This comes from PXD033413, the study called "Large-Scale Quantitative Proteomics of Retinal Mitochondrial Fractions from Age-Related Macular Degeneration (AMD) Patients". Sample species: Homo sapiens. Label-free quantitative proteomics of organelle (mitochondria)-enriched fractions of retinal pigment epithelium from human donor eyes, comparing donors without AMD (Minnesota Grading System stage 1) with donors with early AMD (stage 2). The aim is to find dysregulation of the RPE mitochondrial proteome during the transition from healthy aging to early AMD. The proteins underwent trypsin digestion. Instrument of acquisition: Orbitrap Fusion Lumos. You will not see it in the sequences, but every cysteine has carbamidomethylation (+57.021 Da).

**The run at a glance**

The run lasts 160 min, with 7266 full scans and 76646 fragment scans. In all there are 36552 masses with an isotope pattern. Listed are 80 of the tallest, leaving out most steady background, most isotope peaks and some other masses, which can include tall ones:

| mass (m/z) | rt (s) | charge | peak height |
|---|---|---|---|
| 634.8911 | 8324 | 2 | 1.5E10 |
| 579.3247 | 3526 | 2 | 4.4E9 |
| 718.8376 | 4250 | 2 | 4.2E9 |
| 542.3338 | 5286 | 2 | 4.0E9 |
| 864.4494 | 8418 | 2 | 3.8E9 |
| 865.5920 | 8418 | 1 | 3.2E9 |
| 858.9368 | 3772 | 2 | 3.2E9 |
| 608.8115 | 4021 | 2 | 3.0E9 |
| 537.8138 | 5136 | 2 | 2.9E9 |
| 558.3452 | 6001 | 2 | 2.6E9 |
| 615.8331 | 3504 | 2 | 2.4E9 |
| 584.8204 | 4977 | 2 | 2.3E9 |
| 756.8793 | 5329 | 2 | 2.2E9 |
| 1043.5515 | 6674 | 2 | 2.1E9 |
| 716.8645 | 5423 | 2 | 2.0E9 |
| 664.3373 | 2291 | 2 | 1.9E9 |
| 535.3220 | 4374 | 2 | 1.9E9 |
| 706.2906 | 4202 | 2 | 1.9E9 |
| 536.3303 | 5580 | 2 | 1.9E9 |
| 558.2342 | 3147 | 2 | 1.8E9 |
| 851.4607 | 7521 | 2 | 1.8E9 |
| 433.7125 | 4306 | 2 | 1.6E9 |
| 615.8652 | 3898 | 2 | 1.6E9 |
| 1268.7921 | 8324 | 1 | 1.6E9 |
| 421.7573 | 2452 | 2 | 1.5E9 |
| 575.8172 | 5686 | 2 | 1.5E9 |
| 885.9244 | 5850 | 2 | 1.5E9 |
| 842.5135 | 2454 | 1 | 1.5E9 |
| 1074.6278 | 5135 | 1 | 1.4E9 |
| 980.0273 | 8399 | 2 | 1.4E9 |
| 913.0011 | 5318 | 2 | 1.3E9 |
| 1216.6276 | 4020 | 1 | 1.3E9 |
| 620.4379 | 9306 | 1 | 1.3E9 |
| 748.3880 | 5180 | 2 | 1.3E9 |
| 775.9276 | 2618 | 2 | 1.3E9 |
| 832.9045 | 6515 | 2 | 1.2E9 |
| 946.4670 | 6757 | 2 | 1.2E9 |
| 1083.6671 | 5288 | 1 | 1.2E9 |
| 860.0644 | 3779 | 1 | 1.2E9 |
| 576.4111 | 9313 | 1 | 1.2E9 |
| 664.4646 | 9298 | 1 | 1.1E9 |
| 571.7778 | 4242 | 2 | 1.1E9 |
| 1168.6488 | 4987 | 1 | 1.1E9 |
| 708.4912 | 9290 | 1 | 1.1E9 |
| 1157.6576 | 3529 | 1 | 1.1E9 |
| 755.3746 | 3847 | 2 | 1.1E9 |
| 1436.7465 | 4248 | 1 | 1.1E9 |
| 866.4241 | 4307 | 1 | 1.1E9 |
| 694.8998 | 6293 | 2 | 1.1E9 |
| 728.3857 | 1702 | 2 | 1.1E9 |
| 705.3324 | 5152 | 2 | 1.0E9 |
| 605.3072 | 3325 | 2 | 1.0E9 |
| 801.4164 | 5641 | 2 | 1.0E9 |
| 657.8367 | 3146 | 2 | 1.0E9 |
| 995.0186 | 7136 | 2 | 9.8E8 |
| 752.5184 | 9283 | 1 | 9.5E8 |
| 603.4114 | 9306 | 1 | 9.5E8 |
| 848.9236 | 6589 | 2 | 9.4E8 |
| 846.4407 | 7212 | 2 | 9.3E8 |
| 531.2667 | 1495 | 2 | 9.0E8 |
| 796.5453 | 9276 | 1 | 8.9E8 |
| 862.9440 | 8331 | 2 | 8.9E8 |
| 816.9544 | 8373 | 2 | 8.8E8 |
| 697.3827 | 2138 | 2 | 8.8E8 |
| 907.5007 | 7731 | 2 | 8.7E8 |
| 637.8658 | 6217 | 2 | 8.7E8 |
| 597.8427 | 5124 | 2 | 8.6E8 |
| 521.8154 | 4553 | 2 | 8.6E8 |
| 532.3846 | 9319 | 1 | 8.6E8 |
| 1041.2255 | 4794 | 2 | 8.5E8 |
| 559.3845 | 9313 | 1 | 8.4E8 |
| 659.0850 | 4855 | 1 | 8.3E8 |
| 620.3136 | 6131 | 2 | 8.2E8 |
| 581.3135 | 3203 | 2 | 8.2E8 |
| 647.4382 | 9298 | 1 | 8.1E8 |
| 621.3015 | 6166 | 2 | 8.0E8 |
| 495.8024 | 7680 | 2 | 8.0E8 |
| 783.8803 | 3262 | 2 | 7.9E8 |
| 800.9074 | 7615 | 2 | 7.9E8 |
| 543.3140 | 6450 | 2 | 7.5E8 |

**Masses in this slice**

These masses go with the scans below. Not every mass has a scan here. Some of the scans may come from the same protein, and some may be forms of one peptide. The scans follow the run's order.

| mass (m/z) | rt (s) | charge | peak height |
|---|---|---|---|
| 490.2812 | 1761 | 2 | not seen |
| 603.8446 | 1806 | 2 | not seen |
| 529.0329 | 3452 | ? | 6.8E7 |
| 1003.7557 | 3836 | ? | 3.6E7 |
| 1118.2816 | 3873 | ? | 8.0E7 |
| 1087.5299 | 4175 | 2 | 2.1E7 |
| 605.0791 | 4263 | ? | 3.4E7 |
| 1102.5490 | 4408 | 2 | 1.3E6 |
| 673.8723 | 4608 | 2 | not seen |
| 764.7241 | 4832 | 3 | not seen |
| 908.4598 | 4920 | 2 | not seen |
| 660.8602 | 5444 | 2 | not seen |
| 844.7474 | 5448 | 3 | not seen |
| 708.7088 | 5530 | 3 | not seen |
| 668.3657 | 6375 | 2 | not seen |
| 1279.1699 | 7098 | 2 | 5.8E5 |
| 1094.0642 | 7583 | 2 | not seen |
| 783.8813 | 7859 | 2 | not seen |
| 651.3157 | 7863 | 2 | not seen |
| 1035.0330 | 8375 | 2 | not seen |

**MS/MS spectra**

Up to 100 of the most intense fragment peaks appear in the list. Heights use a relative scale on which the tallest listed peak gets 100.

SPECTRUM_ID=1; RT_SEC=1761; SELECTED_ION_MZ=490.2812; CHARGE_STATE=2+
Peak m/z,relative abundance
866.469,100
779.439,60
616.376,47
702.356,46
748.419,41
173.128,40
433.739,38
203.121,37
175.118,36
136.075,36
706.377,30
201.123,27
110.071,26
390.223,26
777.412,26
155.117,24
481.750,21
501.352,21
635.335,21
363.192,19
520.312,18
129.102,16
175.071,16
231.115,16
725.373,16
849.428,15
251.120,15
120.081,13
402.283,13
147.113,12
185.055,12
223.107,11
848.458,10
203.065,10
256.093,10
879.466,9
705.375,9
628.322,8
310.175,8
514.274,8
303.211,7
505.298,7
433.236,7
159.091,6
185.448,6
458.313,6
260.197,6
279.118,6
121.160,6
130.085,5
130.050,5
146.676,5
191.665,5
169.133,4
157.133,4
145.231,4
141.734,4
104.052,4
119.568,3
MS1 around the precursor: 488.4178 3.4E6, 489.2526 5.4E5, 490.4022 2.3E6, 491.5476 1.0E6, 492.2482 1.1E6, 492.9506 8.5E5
Proposed sequence: ISYDVVKR, probability 99%
Protein: Coatomer subunit gamma-2 (COPG2, Q9UBF2)
Ions assigned: Imm-Y at 136.075 | a2 at 173.128 | y1 at 175.118 | b2 at 201.123 | y2 at 303.211 | y6^2+ at 390.223 | y3 at 402.283 | y7^2+ at 433.739 | y4 at 501.352 | y5 at 616.376 | y6 at 779.439 | y7-18 at 848.458 | y7 at 866.469

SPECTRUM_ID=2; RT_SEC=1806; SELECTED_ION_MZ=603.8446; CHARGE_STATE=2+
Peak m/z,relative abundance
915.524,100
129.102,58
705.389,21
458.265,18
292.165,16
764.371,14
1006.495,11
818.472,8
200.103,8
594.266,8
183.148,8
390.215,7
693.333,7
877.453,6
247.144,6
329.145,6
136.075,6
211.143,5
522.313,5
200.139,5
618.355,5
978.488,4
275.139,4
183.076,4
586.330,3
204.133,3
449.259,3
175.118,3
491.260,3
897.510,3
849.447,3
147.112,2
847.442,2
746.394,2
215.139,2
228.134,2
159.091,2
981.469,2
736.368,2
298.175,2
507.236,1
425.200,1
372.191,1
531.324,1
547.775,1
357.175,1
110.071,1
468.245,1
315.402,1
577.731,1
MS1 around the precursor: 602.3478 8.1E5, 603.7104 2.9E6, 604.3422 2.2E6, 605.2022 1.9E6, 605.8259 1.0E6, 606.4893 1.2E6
Proposed sequence: YKPLSSSAVVR, probability 99%
Protein: Protein LRATD2 (LRATD2, Q96KN1)
Ions assigned: Imm-Y at 136.075 | y1 at 175.118 | int PL-28 at 183.148 | int PL at 211.143 | b2-17 at 275.139 | b2 at 292.165 | int PLS at 298.175 | b3-17 at 372.191 | y9-18^2+ at 449.259 | y9^2+ at 458.265 | y10^2+ at 522.313 | y5 at 531.324 | y6 at 618.355 | y7 at 705.389 | y8 at 818.472 | y9-18 at 897.510 | y9 at 915.524

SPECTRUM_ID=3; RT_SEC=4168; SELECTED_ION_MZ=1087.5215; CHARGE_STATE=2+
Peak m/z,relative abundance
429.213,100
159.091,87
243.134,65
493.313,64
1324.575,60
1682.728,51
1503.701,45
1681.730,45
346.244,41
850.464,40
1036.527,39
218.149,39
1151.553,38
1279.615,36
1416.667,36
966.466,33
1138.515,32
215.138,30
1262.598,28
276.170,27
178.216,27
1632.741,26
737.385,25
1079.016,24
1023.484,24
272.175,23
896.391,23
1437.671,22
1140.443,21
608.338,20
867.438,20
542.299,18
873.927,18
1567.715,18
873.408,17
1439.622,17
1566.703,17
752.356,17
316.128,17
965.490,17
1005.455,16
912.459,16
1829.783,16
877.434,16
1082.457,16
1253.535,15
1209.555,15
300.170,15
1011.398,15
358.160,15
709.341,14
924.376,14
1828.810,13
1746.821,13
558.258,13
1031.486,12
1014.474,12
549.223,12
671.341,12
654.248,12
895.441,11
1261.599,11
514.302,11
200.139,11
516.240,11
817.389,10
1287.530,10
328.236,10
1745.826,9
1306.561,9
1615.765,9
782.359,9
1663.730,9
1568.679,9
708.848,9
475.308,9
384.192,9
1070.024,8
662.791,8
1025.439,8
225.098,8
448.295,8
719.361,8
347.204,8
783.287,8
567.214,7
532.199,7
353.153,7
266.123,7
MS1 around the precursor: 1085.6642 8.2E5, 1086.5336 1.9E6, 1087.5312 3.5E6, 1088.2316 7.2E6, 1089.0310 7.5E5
Proposed sequence: IEWLESHQDADIEDFKAK, probability 99%
Protein: Endoplasmic reticulum chaperone BiP (HSPA5, P11021)
Ions assigned: Imm-W at 159.091 | y2-18 at 200.139 | a2 at 215.138 | y2 at 218.149 | int SH at 225.098 | b2 at 243.134 | int HQ at 266.123 | int WL-28 at 272.175 | int FK at 276.170 | int WL at 300.170 | int EW at 316.128 | y3-18 at 328.236 | y3 at 346.244 | int FKA at 347.204 | int SHQ at 353.153 | int DIE at 358.160 | b3 at 429.213 | y4 at 493.313 | a4 at 514.302 | int WLES at 516.240 | b4 at 542.299 | int EWLE at 558.258 | y5 at 608.338 | b11^2+ at 662.791 | b5 at 671.341 | y12^2+ at 708.848 | y6-18 at 719.361 | y6 at 737.385 | y13^2+ at 752.356 | y7 at 850.464 | a7 at 867.438 | y15^2+ at 873.408 | b7 at 895.441 | y8 at 965.490 | y16^2+ at 966.466 | b17-18^2+ at 1005.455 | b17^2+ at 1014.474 | b8 at 1023.484 | y9 at 1036.527 | precursor-17^2+ at 1079.016 | b9 at 1138.515 | y10 at 1151.553 | b10 at 1209.555 | y11-18 at 1261.599 | y11-17 at 1262.598 | y11 at 1279.615 | b11-18 at 1306.561 | b11 at 1324.575 | y12 at 1416.667 | b12 at 1437.671 | y13 at 1503.701 | b13 at 1566.703 | b13 M+1 at 1567.715 | y14 at 1632.741 | b14-18 at 1663.730 | b14 at 1681.730 | b14 M+1 at 1682.728 | y15 at 1745.826 | y15 M+1 at 1746.821 | b15 at 1828.810

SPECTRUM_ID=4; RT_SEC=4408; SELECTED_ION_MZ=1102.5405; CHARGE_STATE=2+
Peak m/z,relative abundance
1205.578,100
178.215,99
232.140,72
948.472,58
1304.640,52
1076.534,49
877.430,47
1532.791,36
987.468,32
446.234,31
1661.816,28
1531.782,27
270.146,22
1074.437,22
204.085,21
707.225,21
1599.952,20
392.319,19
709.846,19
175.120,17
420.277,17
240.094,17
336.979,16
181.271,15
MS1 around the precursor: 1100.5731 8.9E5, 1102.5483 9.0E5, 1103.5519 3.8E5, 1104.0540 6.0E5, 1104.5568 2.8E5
Proposed sequence: SSLQQENLVEQAGSSSLVN(deam)GR, probability 90%
Protein: MICAL-like protein 1 (MICALL1, Q8N3F8)
Ions assigned: y1 at 175.120 | y2 at 232.140 | b3-18 at 270.146 | y4 at 446.234 | y9 at 877.430 | y10 at 948.472 | y11 at 1076.534 | y12 at 1205.578 | y13 at 1304.640 | y15 at 1531.782 | y15 M+1 at 1532.791

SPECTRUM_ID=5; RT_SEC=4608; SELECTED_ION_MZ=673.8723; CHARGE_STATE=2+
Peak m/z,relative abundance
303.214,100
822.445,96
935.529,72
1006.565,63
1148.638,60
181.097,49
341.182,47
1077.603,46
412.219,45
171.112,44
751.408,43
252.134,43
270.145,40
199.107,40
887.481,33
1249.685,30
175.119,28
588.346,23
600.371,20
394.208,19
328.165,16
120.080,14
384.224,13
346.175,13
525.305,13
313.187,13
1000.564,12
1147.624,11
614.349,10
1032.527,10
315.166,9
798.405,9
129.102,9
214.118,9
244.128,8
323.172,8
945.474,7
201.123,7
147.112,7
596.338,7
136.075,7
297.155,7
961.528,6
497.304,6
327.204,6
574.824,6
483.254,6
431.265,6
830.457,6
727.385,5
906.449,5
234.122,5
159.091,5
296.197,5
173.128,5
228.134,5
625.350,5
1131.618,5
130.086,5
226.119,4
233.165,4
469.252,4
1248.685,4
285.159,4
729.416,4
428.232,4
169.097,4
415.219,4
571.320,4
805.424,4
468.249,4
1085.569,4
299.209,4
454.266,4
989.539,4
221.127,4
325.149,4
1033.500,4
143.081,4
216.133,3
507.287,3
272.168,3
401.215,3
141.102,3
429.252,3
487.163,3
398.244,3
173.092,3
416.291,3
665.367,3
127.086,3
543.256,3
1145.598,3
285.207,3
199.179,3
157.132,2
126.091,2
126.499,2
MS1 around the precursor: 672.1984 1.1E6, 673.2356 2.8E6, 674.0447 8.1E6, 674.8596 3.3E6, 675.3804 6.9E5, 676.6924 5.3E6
Proposed sequence: PTAAAIAYGLDKR, probability 99%
Protein: Endoplasmic reticulum chaperone BiP (HSPA5, P11021)
Ions assigned: Imm-Y at 136.075 | int AA at 143.081 | a2 at 171.112 | int TA at 173.092 | y1 at 175.119 | b2-18 at 181.097 | b2 at 199.107 | int AAA at 214.118 | int DK-28 at 216.133 | int DK at 244.128 | b3-18 at 252.134 | b3 at 270.145 | y2 at 303.214 | a4 at 313.187 | int TAAA at 315.166 | b4-18 at 323.172 | int AAAI at 327.204 | b4 at 341.182 | a5 at 384.224 | b5-18 at 394.208 | y3-17 at 401.215 | b5 at 412.219 | a6 at 497.304 | b6-18 at 507.287 | b6 at 525.305 | y5-17 at 571.320 | y11^2+ at 574.824 | y5 at 588.346 | b7 at 596.338 | y12^2+ at 625.350 | precursor-17^2+ at 665.367 | y6 at 751.408 | y7-17 at 805.424 | y7 at 822.445 | y8 at 935.529 | y9-17 at 989.539 | y9 at 1006.565 | y10 at 1077.603 | y11-17 at 1131.618 | y11 at 1148.638 | y12 at 1249.685

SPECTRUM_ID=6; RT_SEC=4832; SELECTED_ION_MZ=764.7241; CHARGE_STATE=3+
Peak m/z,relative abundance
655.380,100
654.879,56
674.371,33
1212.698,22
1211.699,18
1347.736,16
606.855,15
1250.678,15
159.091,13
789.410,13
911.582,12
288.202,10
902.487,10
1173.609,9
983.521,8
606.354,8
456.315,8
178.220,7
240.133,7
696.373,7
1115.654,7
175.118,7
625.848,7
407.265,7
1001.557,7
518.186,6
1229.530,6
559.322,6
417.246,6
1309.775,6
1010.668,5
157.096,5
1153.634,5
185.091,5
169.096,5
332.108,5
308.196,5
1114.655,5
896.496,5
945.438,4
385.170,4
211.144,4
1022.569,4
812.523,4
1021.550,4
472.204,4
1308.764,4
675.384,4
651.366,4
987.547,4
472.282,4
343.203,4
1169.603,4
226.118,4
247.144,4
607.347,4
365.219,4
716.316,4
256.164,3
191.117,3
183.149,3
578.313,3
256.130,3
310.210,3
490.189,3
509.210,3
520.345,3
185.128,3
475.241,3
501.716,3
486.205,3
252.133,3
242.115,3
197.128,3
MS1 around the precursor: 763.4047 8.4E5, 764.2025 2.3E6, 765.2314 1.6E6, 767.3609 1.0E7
Proposed sequence: SPSAEFSPAAPPGISSIHSPSLR, probability 99%
Protein: Zinc finger FYVE domain-containing protein 26 (ZFYVE26, Q68DK2)
Ions assigned: a2 at 157.096 | y1 at 175.118 | b2 at 185.091 | int PAA at 240.133 | int PPG at 252.133 | int PSA at 256.130 | y2 at 288.202 | int PPGI at 365.219 | int PSAE at 385.170 | b5 at 472.204 | y4 at 472.282 | y5 at 559.322 | y12^2+ at 625.848 | y13^2+ at 674.371 | y6 at 696.373 | y8 at 896.496 | y18-17^2+ at 902.487 | b10 at 945.438 | y9 at 983.521 | y11 at 1153.634 | y12 at 1250.678 | y13 at 1347.736
Looks chimeric with: DTDWVVVKEPVIK, charge 2, m/z 764.42; its peaks: b3 at 332.108 | y4 at 456.315 | b4 at 518.186 | y7 at 812.523

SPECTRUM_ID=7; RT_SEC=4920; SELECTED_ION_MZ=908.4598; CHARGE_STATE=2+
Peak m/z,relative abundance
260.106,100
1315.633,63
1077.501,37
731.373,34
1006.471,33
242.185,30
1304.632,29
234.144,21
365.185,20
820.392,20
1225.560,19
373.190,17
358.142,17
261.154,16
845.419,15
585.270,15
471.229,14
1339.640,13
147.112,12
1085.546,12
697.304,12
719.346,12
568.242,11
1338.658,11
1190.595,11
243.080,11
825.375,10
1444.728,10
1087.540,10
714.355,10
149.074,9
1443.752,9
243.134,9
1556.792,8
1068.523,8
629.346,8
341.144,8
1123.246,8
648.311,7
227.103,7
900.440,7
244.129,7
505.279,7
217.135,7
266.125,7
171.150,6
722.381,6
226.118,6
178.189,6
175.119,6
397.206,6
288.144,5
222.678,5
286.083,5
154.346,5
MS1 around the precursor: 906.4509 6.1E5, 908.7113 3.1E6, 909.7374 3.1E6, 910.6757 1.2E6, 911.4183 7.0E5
Proposed sequence: MQLKPMEINPEMLNK, probability 99%
Protein: Ubiquitin carboxyl-terminal hydrolase isozyme L1 (UCHL1, P09936)
Ions assigned: y1 at 147.112 | int PE at 227.103 | int LK at 242.185 | b2-17 at 243.080 | int EI at 243.134 | y2-17 at 244.129 | b2 at 260.106 | y2 at 261.154 | int NPE at 341.144 | int PME at 358.142 | b3 at 373.190 | int PMEI at 471.229 | y4 at 505.279 | int PMEIN at 585.270 | y6 at 731.373 | y7 at 845.419 | b9-17 at 1068.523 | b9 at 1085.546 | y9 at 1087.540 | y11 at 1315.633

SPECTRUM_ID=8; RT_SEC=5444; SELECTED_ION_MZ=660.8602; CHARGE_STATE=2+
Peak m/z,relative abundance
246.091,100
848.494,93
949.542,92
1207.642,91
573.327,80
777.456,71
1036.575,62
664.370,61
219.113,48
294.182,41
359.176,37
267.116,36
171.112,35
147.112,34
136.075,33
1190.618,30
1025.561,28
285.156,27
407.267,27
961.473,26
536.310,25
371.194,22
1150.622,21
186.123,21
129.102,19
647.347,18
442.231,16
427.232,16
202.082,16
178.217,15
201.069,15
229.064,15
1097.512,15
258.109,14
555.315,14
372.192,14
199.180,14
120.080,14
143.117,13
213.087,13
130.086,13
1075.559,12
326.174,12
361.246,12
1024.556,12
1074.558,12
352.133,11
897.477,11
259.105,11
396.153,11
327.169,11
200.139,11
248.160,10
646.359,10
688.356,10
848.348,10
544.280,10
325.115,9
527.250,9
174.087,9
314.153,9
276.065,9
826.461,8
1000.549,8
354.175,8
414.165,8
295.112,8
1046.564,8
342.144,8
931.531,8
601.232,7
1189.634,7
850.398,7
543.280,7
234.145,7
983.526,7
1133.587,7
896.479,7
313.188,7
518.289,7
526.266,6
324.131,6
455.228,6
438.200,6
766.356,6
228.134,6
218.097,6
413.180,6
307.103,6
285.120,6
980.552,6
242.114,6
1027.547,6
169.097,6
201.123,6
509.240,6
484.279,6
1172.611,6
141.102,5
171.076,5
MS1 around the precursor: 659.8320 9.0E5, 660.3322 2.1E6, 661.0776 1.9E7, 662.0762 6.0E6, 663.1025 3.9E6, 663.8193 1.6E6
Proposed sequence: GLELERSELFK, probability 40%
Protein: Histone-lysine N-methyltransferase ASH1L (ASH1L, Q9NR48), if the peptide is right
Ions assigned: Imm-F at 120.080 | y1-18 at 129.102 | y1-17 at 130.086 | a2 at 143.117 | y1 at 147.112 | b2 at 171.112 | y2 at 294.182 | y3 at 407.267 | y4 at 536.310 | b9 at 1027.547 | y9-17 at 1133.587 | y9 at 1150.622

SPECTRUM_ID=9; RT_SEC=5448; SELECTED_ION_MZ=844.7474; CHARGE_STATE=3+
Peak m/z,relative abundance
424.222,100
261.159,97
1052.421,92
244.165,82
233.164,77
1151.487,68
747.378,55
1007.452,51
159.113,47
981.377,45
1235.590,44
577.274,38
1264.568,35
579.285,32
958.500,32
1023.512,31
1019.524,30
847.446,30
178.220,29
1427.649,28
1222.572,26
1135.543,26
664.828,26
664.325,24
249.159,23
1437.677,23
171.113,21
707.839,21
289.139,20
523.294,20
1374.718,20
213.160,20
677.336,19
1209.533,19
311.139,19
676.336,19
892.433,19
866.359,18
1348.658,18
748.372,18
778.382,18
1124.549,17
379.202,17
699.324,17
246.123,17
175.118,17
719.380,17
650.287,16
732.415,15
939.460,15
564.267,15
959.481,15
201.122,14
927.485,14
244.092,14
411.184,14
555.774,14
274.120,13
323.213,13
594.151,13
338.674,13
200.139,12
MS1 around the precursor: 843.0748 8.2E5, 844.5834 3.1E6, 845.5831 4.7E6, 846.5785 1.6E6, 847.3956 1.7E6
Proposed sequence: HRPDLLDFDSLSKDNVFENNR isolated at M+1, probability 90%
Protein: MICAL-like protein 1 (MICALL1, Q8N3F8)
Ions assigned: y1 at 175.118 | b7^2+ at 424.222 | b6 at 732.415 | y6 at 778.382 | b7 at 847.446 | y7 at 892.433 | y8 at 1007.452 | y9 at 1135.543 | y10 at 1222.572

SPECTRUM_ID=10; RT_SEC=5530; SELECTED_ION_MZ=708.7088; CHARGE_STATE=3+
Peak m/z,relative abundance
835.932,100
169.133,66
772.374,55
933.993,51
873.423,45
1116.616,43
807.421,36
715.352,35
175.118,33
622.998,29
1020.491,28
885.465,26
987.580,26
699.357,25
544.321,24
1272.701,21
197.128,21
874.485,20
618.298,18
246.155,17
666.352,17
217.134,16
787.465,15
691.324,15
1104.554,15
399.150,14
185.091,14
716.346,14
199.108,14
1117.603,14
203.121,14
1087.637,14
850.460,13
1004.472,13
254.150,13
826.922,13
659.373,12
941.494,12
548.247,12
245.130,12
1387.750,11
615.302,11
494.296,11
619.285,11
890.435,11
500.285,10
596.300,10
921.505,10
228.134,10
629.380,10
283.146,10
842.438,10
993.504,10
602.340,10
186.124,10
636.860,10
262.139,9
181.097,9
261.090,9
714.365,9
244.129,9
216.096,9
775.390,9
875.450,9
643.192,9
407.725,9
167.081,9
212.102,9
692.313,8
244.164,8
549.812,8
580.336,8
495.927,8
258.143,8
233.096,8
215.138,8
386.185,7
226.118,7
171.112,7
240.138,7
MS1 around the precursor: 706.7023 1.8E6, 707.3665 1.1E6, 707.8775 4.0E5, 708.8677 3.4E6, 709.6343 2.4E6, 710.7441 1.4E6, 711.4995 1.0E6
Proposed sequence: no confident match

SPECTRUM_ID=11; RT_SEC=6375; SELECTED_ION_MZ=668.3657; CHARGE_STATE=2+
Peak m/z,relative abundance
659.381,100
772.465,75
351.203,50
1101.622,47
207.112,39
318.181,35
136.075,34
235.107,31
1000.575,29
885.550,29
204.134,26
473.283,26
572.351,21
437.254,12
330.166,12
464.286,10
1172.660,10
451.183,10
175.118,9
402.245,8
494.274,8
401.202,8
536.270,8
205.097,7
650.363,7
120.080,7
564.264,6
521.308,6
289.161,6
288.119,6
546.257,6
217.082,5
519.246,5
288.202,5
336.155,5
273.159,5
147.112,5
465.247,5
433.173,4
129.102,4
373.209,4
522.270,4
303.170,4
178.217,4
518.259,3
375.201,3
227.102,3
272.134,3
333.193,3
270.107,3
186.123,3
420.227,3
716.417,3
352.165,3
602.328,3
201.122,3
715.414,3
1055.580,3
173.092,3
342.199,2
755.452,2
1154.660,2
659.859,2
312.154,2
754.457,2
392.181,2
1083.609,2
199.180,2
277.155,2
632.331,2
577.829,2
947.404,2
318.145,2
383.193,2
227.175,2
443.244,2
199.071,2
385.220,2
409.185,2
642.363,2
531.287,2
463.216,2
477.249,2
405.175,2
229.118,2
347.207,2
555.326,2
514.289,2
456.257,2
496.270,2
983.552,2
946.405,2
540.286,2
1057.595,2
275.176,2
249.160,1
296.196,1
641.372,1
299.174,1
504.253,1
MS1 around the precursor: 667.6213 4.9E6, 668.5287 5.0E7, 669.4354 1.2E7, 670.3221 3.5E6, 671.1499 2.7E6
Proposed sequence: YATDLLSVALNR, probability 99%
Protein: 3-keto-steroid reductase/17-beta-hydroxysteroid dehydrogenase 7 (HSD17B7, P56937)
Ions assigned: Imm-Y at 136.075 | int AT at 173.092 | y1 at 175.118 | int TD-18 at 199.071 | int LL-28 at 199.180 | int LS at 201.122 | a2 at 207.112 | int TD at 217.082 | int LL at 227.175 | int DL at 229.118 | b2 at 235.107 | int ATD-18 at 270.107 | y2-17 at 272.134 | int ATD at 288.119 | y2 at 289.161 | int TDL-18 at 312.154 | b3-18 at 318.145 | int TDL at 330.166 | b3 at 336.155 | int DLL at 342.199 | y3-17 at 385.220 | int ATDL at 401.202 | y3 at 402.245 | b4-18 at 433.173 | b4 at 451.183 | y4-17 at 456.257 | y4 at 473.283 | a5 at 536.270 | b5-18 at 546.257 | y5-17 at 555.326 | b5 at 564.264 | y5 at 572.351 | y11-18^2+ at 577.829 | y6-18 at 641.372 | y6 at 659.381 | y7-18 at 754.457 | y7 at 772.465 | y8 at 885.550 | y9-17 at 983.552 | y9 at 1000.575 | y10-18 at 1083.609 | y10 at 1101.622 | y11-18 at 1154.660 | y11 at 1172.660

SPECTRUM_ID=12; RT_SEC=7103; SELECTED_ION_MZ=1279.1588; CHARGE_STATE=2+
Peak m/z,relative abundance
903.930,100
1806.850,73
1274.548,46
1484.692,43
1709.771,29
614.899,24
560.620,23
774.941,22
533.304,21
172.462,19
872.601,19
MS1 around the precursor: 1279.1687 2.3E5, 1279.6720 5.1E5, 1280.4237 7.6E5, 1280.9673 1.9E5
Proposed sequence: LGLLGSPLPPGAPLPGPGSGSGSACGQR, probability 60%
Protein: Potassium voltage-gated channel subfamily KQT member 4 (KCNQ4, P56696), if the peptide is right
Ions assigned: int PLPPGA at 533.304 | y20^2+ at 903.930 | y14 at 1274.548 | y16 at 1484.692 | y20 at 1806.850

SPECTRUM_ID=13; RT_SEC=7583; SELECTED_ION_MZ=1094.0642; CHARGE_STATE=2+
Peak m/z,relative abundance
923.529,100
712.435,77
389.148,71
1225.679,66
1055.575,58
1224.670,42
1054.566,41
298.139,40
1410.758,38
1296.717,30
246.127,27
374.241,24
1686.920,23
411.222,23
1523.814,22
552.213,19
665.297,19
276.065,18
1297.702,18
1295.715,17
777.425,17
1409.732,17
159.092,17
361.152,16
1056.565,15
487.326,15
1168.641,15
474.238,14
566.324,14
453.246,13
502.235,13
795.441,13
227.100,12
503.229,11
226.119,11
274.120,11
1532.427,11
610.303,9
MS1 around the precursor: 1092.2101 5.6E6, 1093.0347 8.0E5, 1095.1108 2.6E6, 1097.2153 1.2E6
Proposed sequence: LDCIYLNAGIMPNPQLNIK, probability 99%
Protein: 3-keto-steroid reductase/17-beta-hydroxysteroid dehydrogenase 7 (HSD17B7, P56937)
Ions assigned: int PQ at 226.119 | int CI-28 at 246.127 | int CI at 274.120 | int DC at 276.065 | a3 at 361.152 | y3 at 374.241 | b3 at 389.148 | int NPQL at 453.246 | a4 at 474.238 | y4 at 487.326 | b4 at 502.235 | int DCIY at 552.213 | b5 at 665.297 | y6 at 712.435 | y8 at 923.529 | y9 at 1054.566 | y11 at 1224.670 | y12 at 1295.715 | y13 at 1409.732

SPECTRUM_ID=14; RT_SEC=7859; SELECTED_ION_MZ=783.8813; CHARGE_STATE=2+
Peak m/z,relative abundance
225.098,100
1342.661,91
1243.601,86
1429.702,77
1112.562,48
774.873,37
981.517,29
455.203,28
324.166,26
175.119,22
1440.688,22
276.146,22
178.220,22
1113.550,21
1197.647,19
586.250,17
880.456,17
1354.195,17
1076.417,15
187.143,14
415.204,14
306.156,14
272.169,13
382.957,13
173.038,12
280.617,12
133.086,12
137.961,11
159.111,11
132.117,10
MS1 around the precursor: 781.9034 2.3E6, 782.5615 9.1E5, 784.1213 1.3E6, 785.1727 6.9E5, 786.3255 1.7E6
Proposed sequence: HSVMMTFLSNMLR, probability 99%
Protein: Coatomer subunit gamma-2 (COPG2, Q9UBF2)
Ions assigned: y1 at 175.119 | b2 at 225.098 | b3-18 at 306.156 | b3 at 324.166 | b4 at 455.203 | b5 at 586.250 | precursor-18^2+ at 774.873 | y7 at 880.456 | y8 at 981.517 | y9 at 1112.562 | y10 at 1243.601 | y11 at 1342.661 | y12 at 1429.702

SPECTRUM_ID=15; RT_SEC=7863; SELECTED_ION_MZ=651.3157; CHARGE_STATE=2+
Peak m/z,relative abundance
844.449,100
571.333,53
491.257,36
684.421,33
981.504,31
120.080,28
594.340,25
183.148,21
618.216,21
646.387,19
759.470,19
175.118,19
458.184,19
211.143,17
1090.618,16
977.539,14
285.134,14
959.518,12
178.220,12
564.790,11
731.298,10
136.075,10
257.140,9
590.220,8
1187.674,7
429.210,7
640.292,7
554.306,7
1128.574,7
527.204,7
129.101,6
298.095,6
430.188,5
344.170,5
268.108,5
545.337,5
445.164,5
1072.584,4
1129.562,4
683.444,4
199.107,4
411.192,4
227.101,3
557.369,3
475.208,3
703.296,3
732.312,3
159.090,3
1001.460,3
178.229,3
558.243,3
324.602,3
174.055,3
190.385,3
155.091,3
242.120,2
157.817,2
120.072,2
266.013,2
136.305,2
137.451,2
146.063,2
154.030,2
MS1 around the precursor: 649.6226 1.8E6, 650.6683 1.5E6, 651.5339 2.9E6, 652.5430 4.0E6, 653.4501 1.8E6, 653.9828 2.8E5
Proposed sequence: (ac)-MFHCIPLWR, probability 99%
Protein: Leucine-rich repeat-containing protein 1 (LRRC1, Q9BTT6)
Ions assigned: Imm-F at 120.080 | a1 at 146.063 | Imm-W at 159.090 | b1 at 174.055 | y1 at 175.118 | int IP-28 at 183.148 | int IP at 211.143 | int FH-28 at 257.140 | int FH at 285.134 | int HC at 298.095 | y2-17 at 344.170 | a3 at 430.188 | int FHC at 445.164 | b3 at 458.184 | y7^2+ at 491.257 | y4-17 at 554.306 | y8^2+ at 564.790 | y4 at 571.333 | a4 at 590.220 | b4 at 618.216 | y5 at 684.421 | b5 at 731.298 | y6 at 844.449 | y7 at 981.504 | y8 at 1128.574

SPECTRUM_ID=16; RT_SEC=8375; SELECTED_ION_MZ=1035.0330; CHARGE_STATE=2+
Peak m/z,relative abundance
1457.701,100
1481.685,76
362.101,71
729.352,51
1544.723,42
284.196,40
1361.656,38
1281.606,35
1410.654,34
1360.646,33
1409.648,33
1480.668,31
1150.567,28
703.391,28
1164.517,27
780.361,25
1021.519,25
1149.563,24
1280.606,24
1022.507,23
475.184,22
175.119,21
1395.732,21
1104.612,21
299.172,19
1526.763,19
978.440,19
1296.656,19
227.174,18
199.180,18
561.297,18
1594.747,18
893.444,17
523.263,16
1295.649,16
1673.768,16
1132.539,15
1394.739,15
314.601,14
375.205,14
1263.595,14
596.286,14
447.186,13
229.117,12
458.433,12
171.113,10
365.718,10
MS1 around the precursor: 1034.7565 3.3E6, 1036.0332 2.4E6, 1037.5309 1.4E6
Proposed sequence: ILGLQSPPVWCDWQTLR, probability 99%
Protein: Zinc finger FYVE domain-containing protein 26 (ZFYVE26, Q68DK2)
Ions assigned: y1 at 175.119 | a2 at 199.180 | b2 at 227.174 | b3 at 284.196 | int GLQ at 299.172 | y5 at 703.391 | y11^2+ at 729.352 | y14^2+ at 893.444 | y7 at 978.440 | y8 at 1164.517 | y9 at 1263.595 | y10 at 1360.646 | y10 M+1 at 1361.656 | y11 at 1457.701 | y12 at 1544.723

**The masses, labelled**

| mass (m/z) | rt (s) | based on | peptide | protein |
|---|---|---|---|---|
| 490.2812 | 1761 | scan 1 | ISYDVVKR | COPG2 |
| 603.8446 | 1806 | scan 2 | YKPLSSSAVVR | LRATD2 |
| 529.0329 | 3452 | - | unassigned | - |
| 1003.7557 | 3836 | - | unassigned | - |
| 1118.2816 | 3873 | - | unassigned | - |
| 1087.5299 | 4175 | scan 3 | IEWLESHQDADIEDFKAK | HSPA5 |
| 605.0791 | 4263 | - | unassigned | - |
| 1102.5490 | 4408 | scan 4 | SSLQQENLVEQAGSSSLVN(deam)GR | MICALL1 |
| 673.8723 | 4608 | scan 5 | PTAAAIAYGLDKR | HSPA5 |
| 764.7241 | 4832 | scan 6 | SPSAEFSPAAPPGISSIHSPSLR | ZFYVE26 |
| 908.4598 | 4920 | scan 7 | MQLKPMEINPEMLNK | UCHL1 |
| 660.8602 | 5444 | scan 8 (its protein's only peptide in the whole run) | GLELERSELFK (only a guess) | ASH1L, if the peptide is right (rests on one peptide) |
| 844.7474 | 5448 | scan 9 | HRPDLLDFDSLSKDNVFENNR isolated at M+1 | MICALL1 |
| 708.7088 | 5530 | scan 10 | unassigned | - |
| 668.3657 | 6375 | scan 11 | YATDLLSVALNR | HSD17B7 |
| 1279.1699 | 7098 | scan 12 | LGLLGSPLPPGAPLPGPGSGSGSACGQR (uncertain) | KCNQ4, if the peptide is right |
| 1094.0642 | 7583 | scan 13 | LDCIYLNAGIMPNPQLNIK | HSD17B7 |
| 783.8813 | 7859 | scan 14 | HSVMMTFLSNMLR | COPG2 |
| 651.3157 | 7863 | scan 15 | (ac)-MFHCIPLWR | LRRC1 |
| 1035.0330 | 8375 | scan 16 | ILGLQSPPVWCDWQTLR | ZFYVE26 |

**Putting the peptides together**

- Scans 1 and 14: 2 peptides of Coatomer subunit gamma-2 (COPG2, Q9UBF2). These scans cover residues 169-176 and 394-406 of its 871 residues.
- Scans 3 and 5: 2 peptides of Endoplasmic reticulum chaperone BiP (HSPA5, P11021). These scans cover residues 202-214 and 602-619 of its 654 residues.
- Scans 4 and 9: 2 peptides of MICAL-like protein 1 (MICALL1, Q8N3F8). These scans cover residues 44-64 and 323-343 of its 863 residues.
- Scans 6 and 16: 2 peptides of Zinc finger FYVE domain-containing protein 26 (ZFYVE26, Q68DK2). These scans cover residues 1524-1540 and 1762-1784 of its 2539 residues.
- Scans 11 and 13: 2 peptides of 3-keto-steroid reductase/17-beta-hydroxysteroid dehydrogenase 7 (HSD17B7, P56937). These scans cover residues 84-102 and 198-209 of its 341 residues.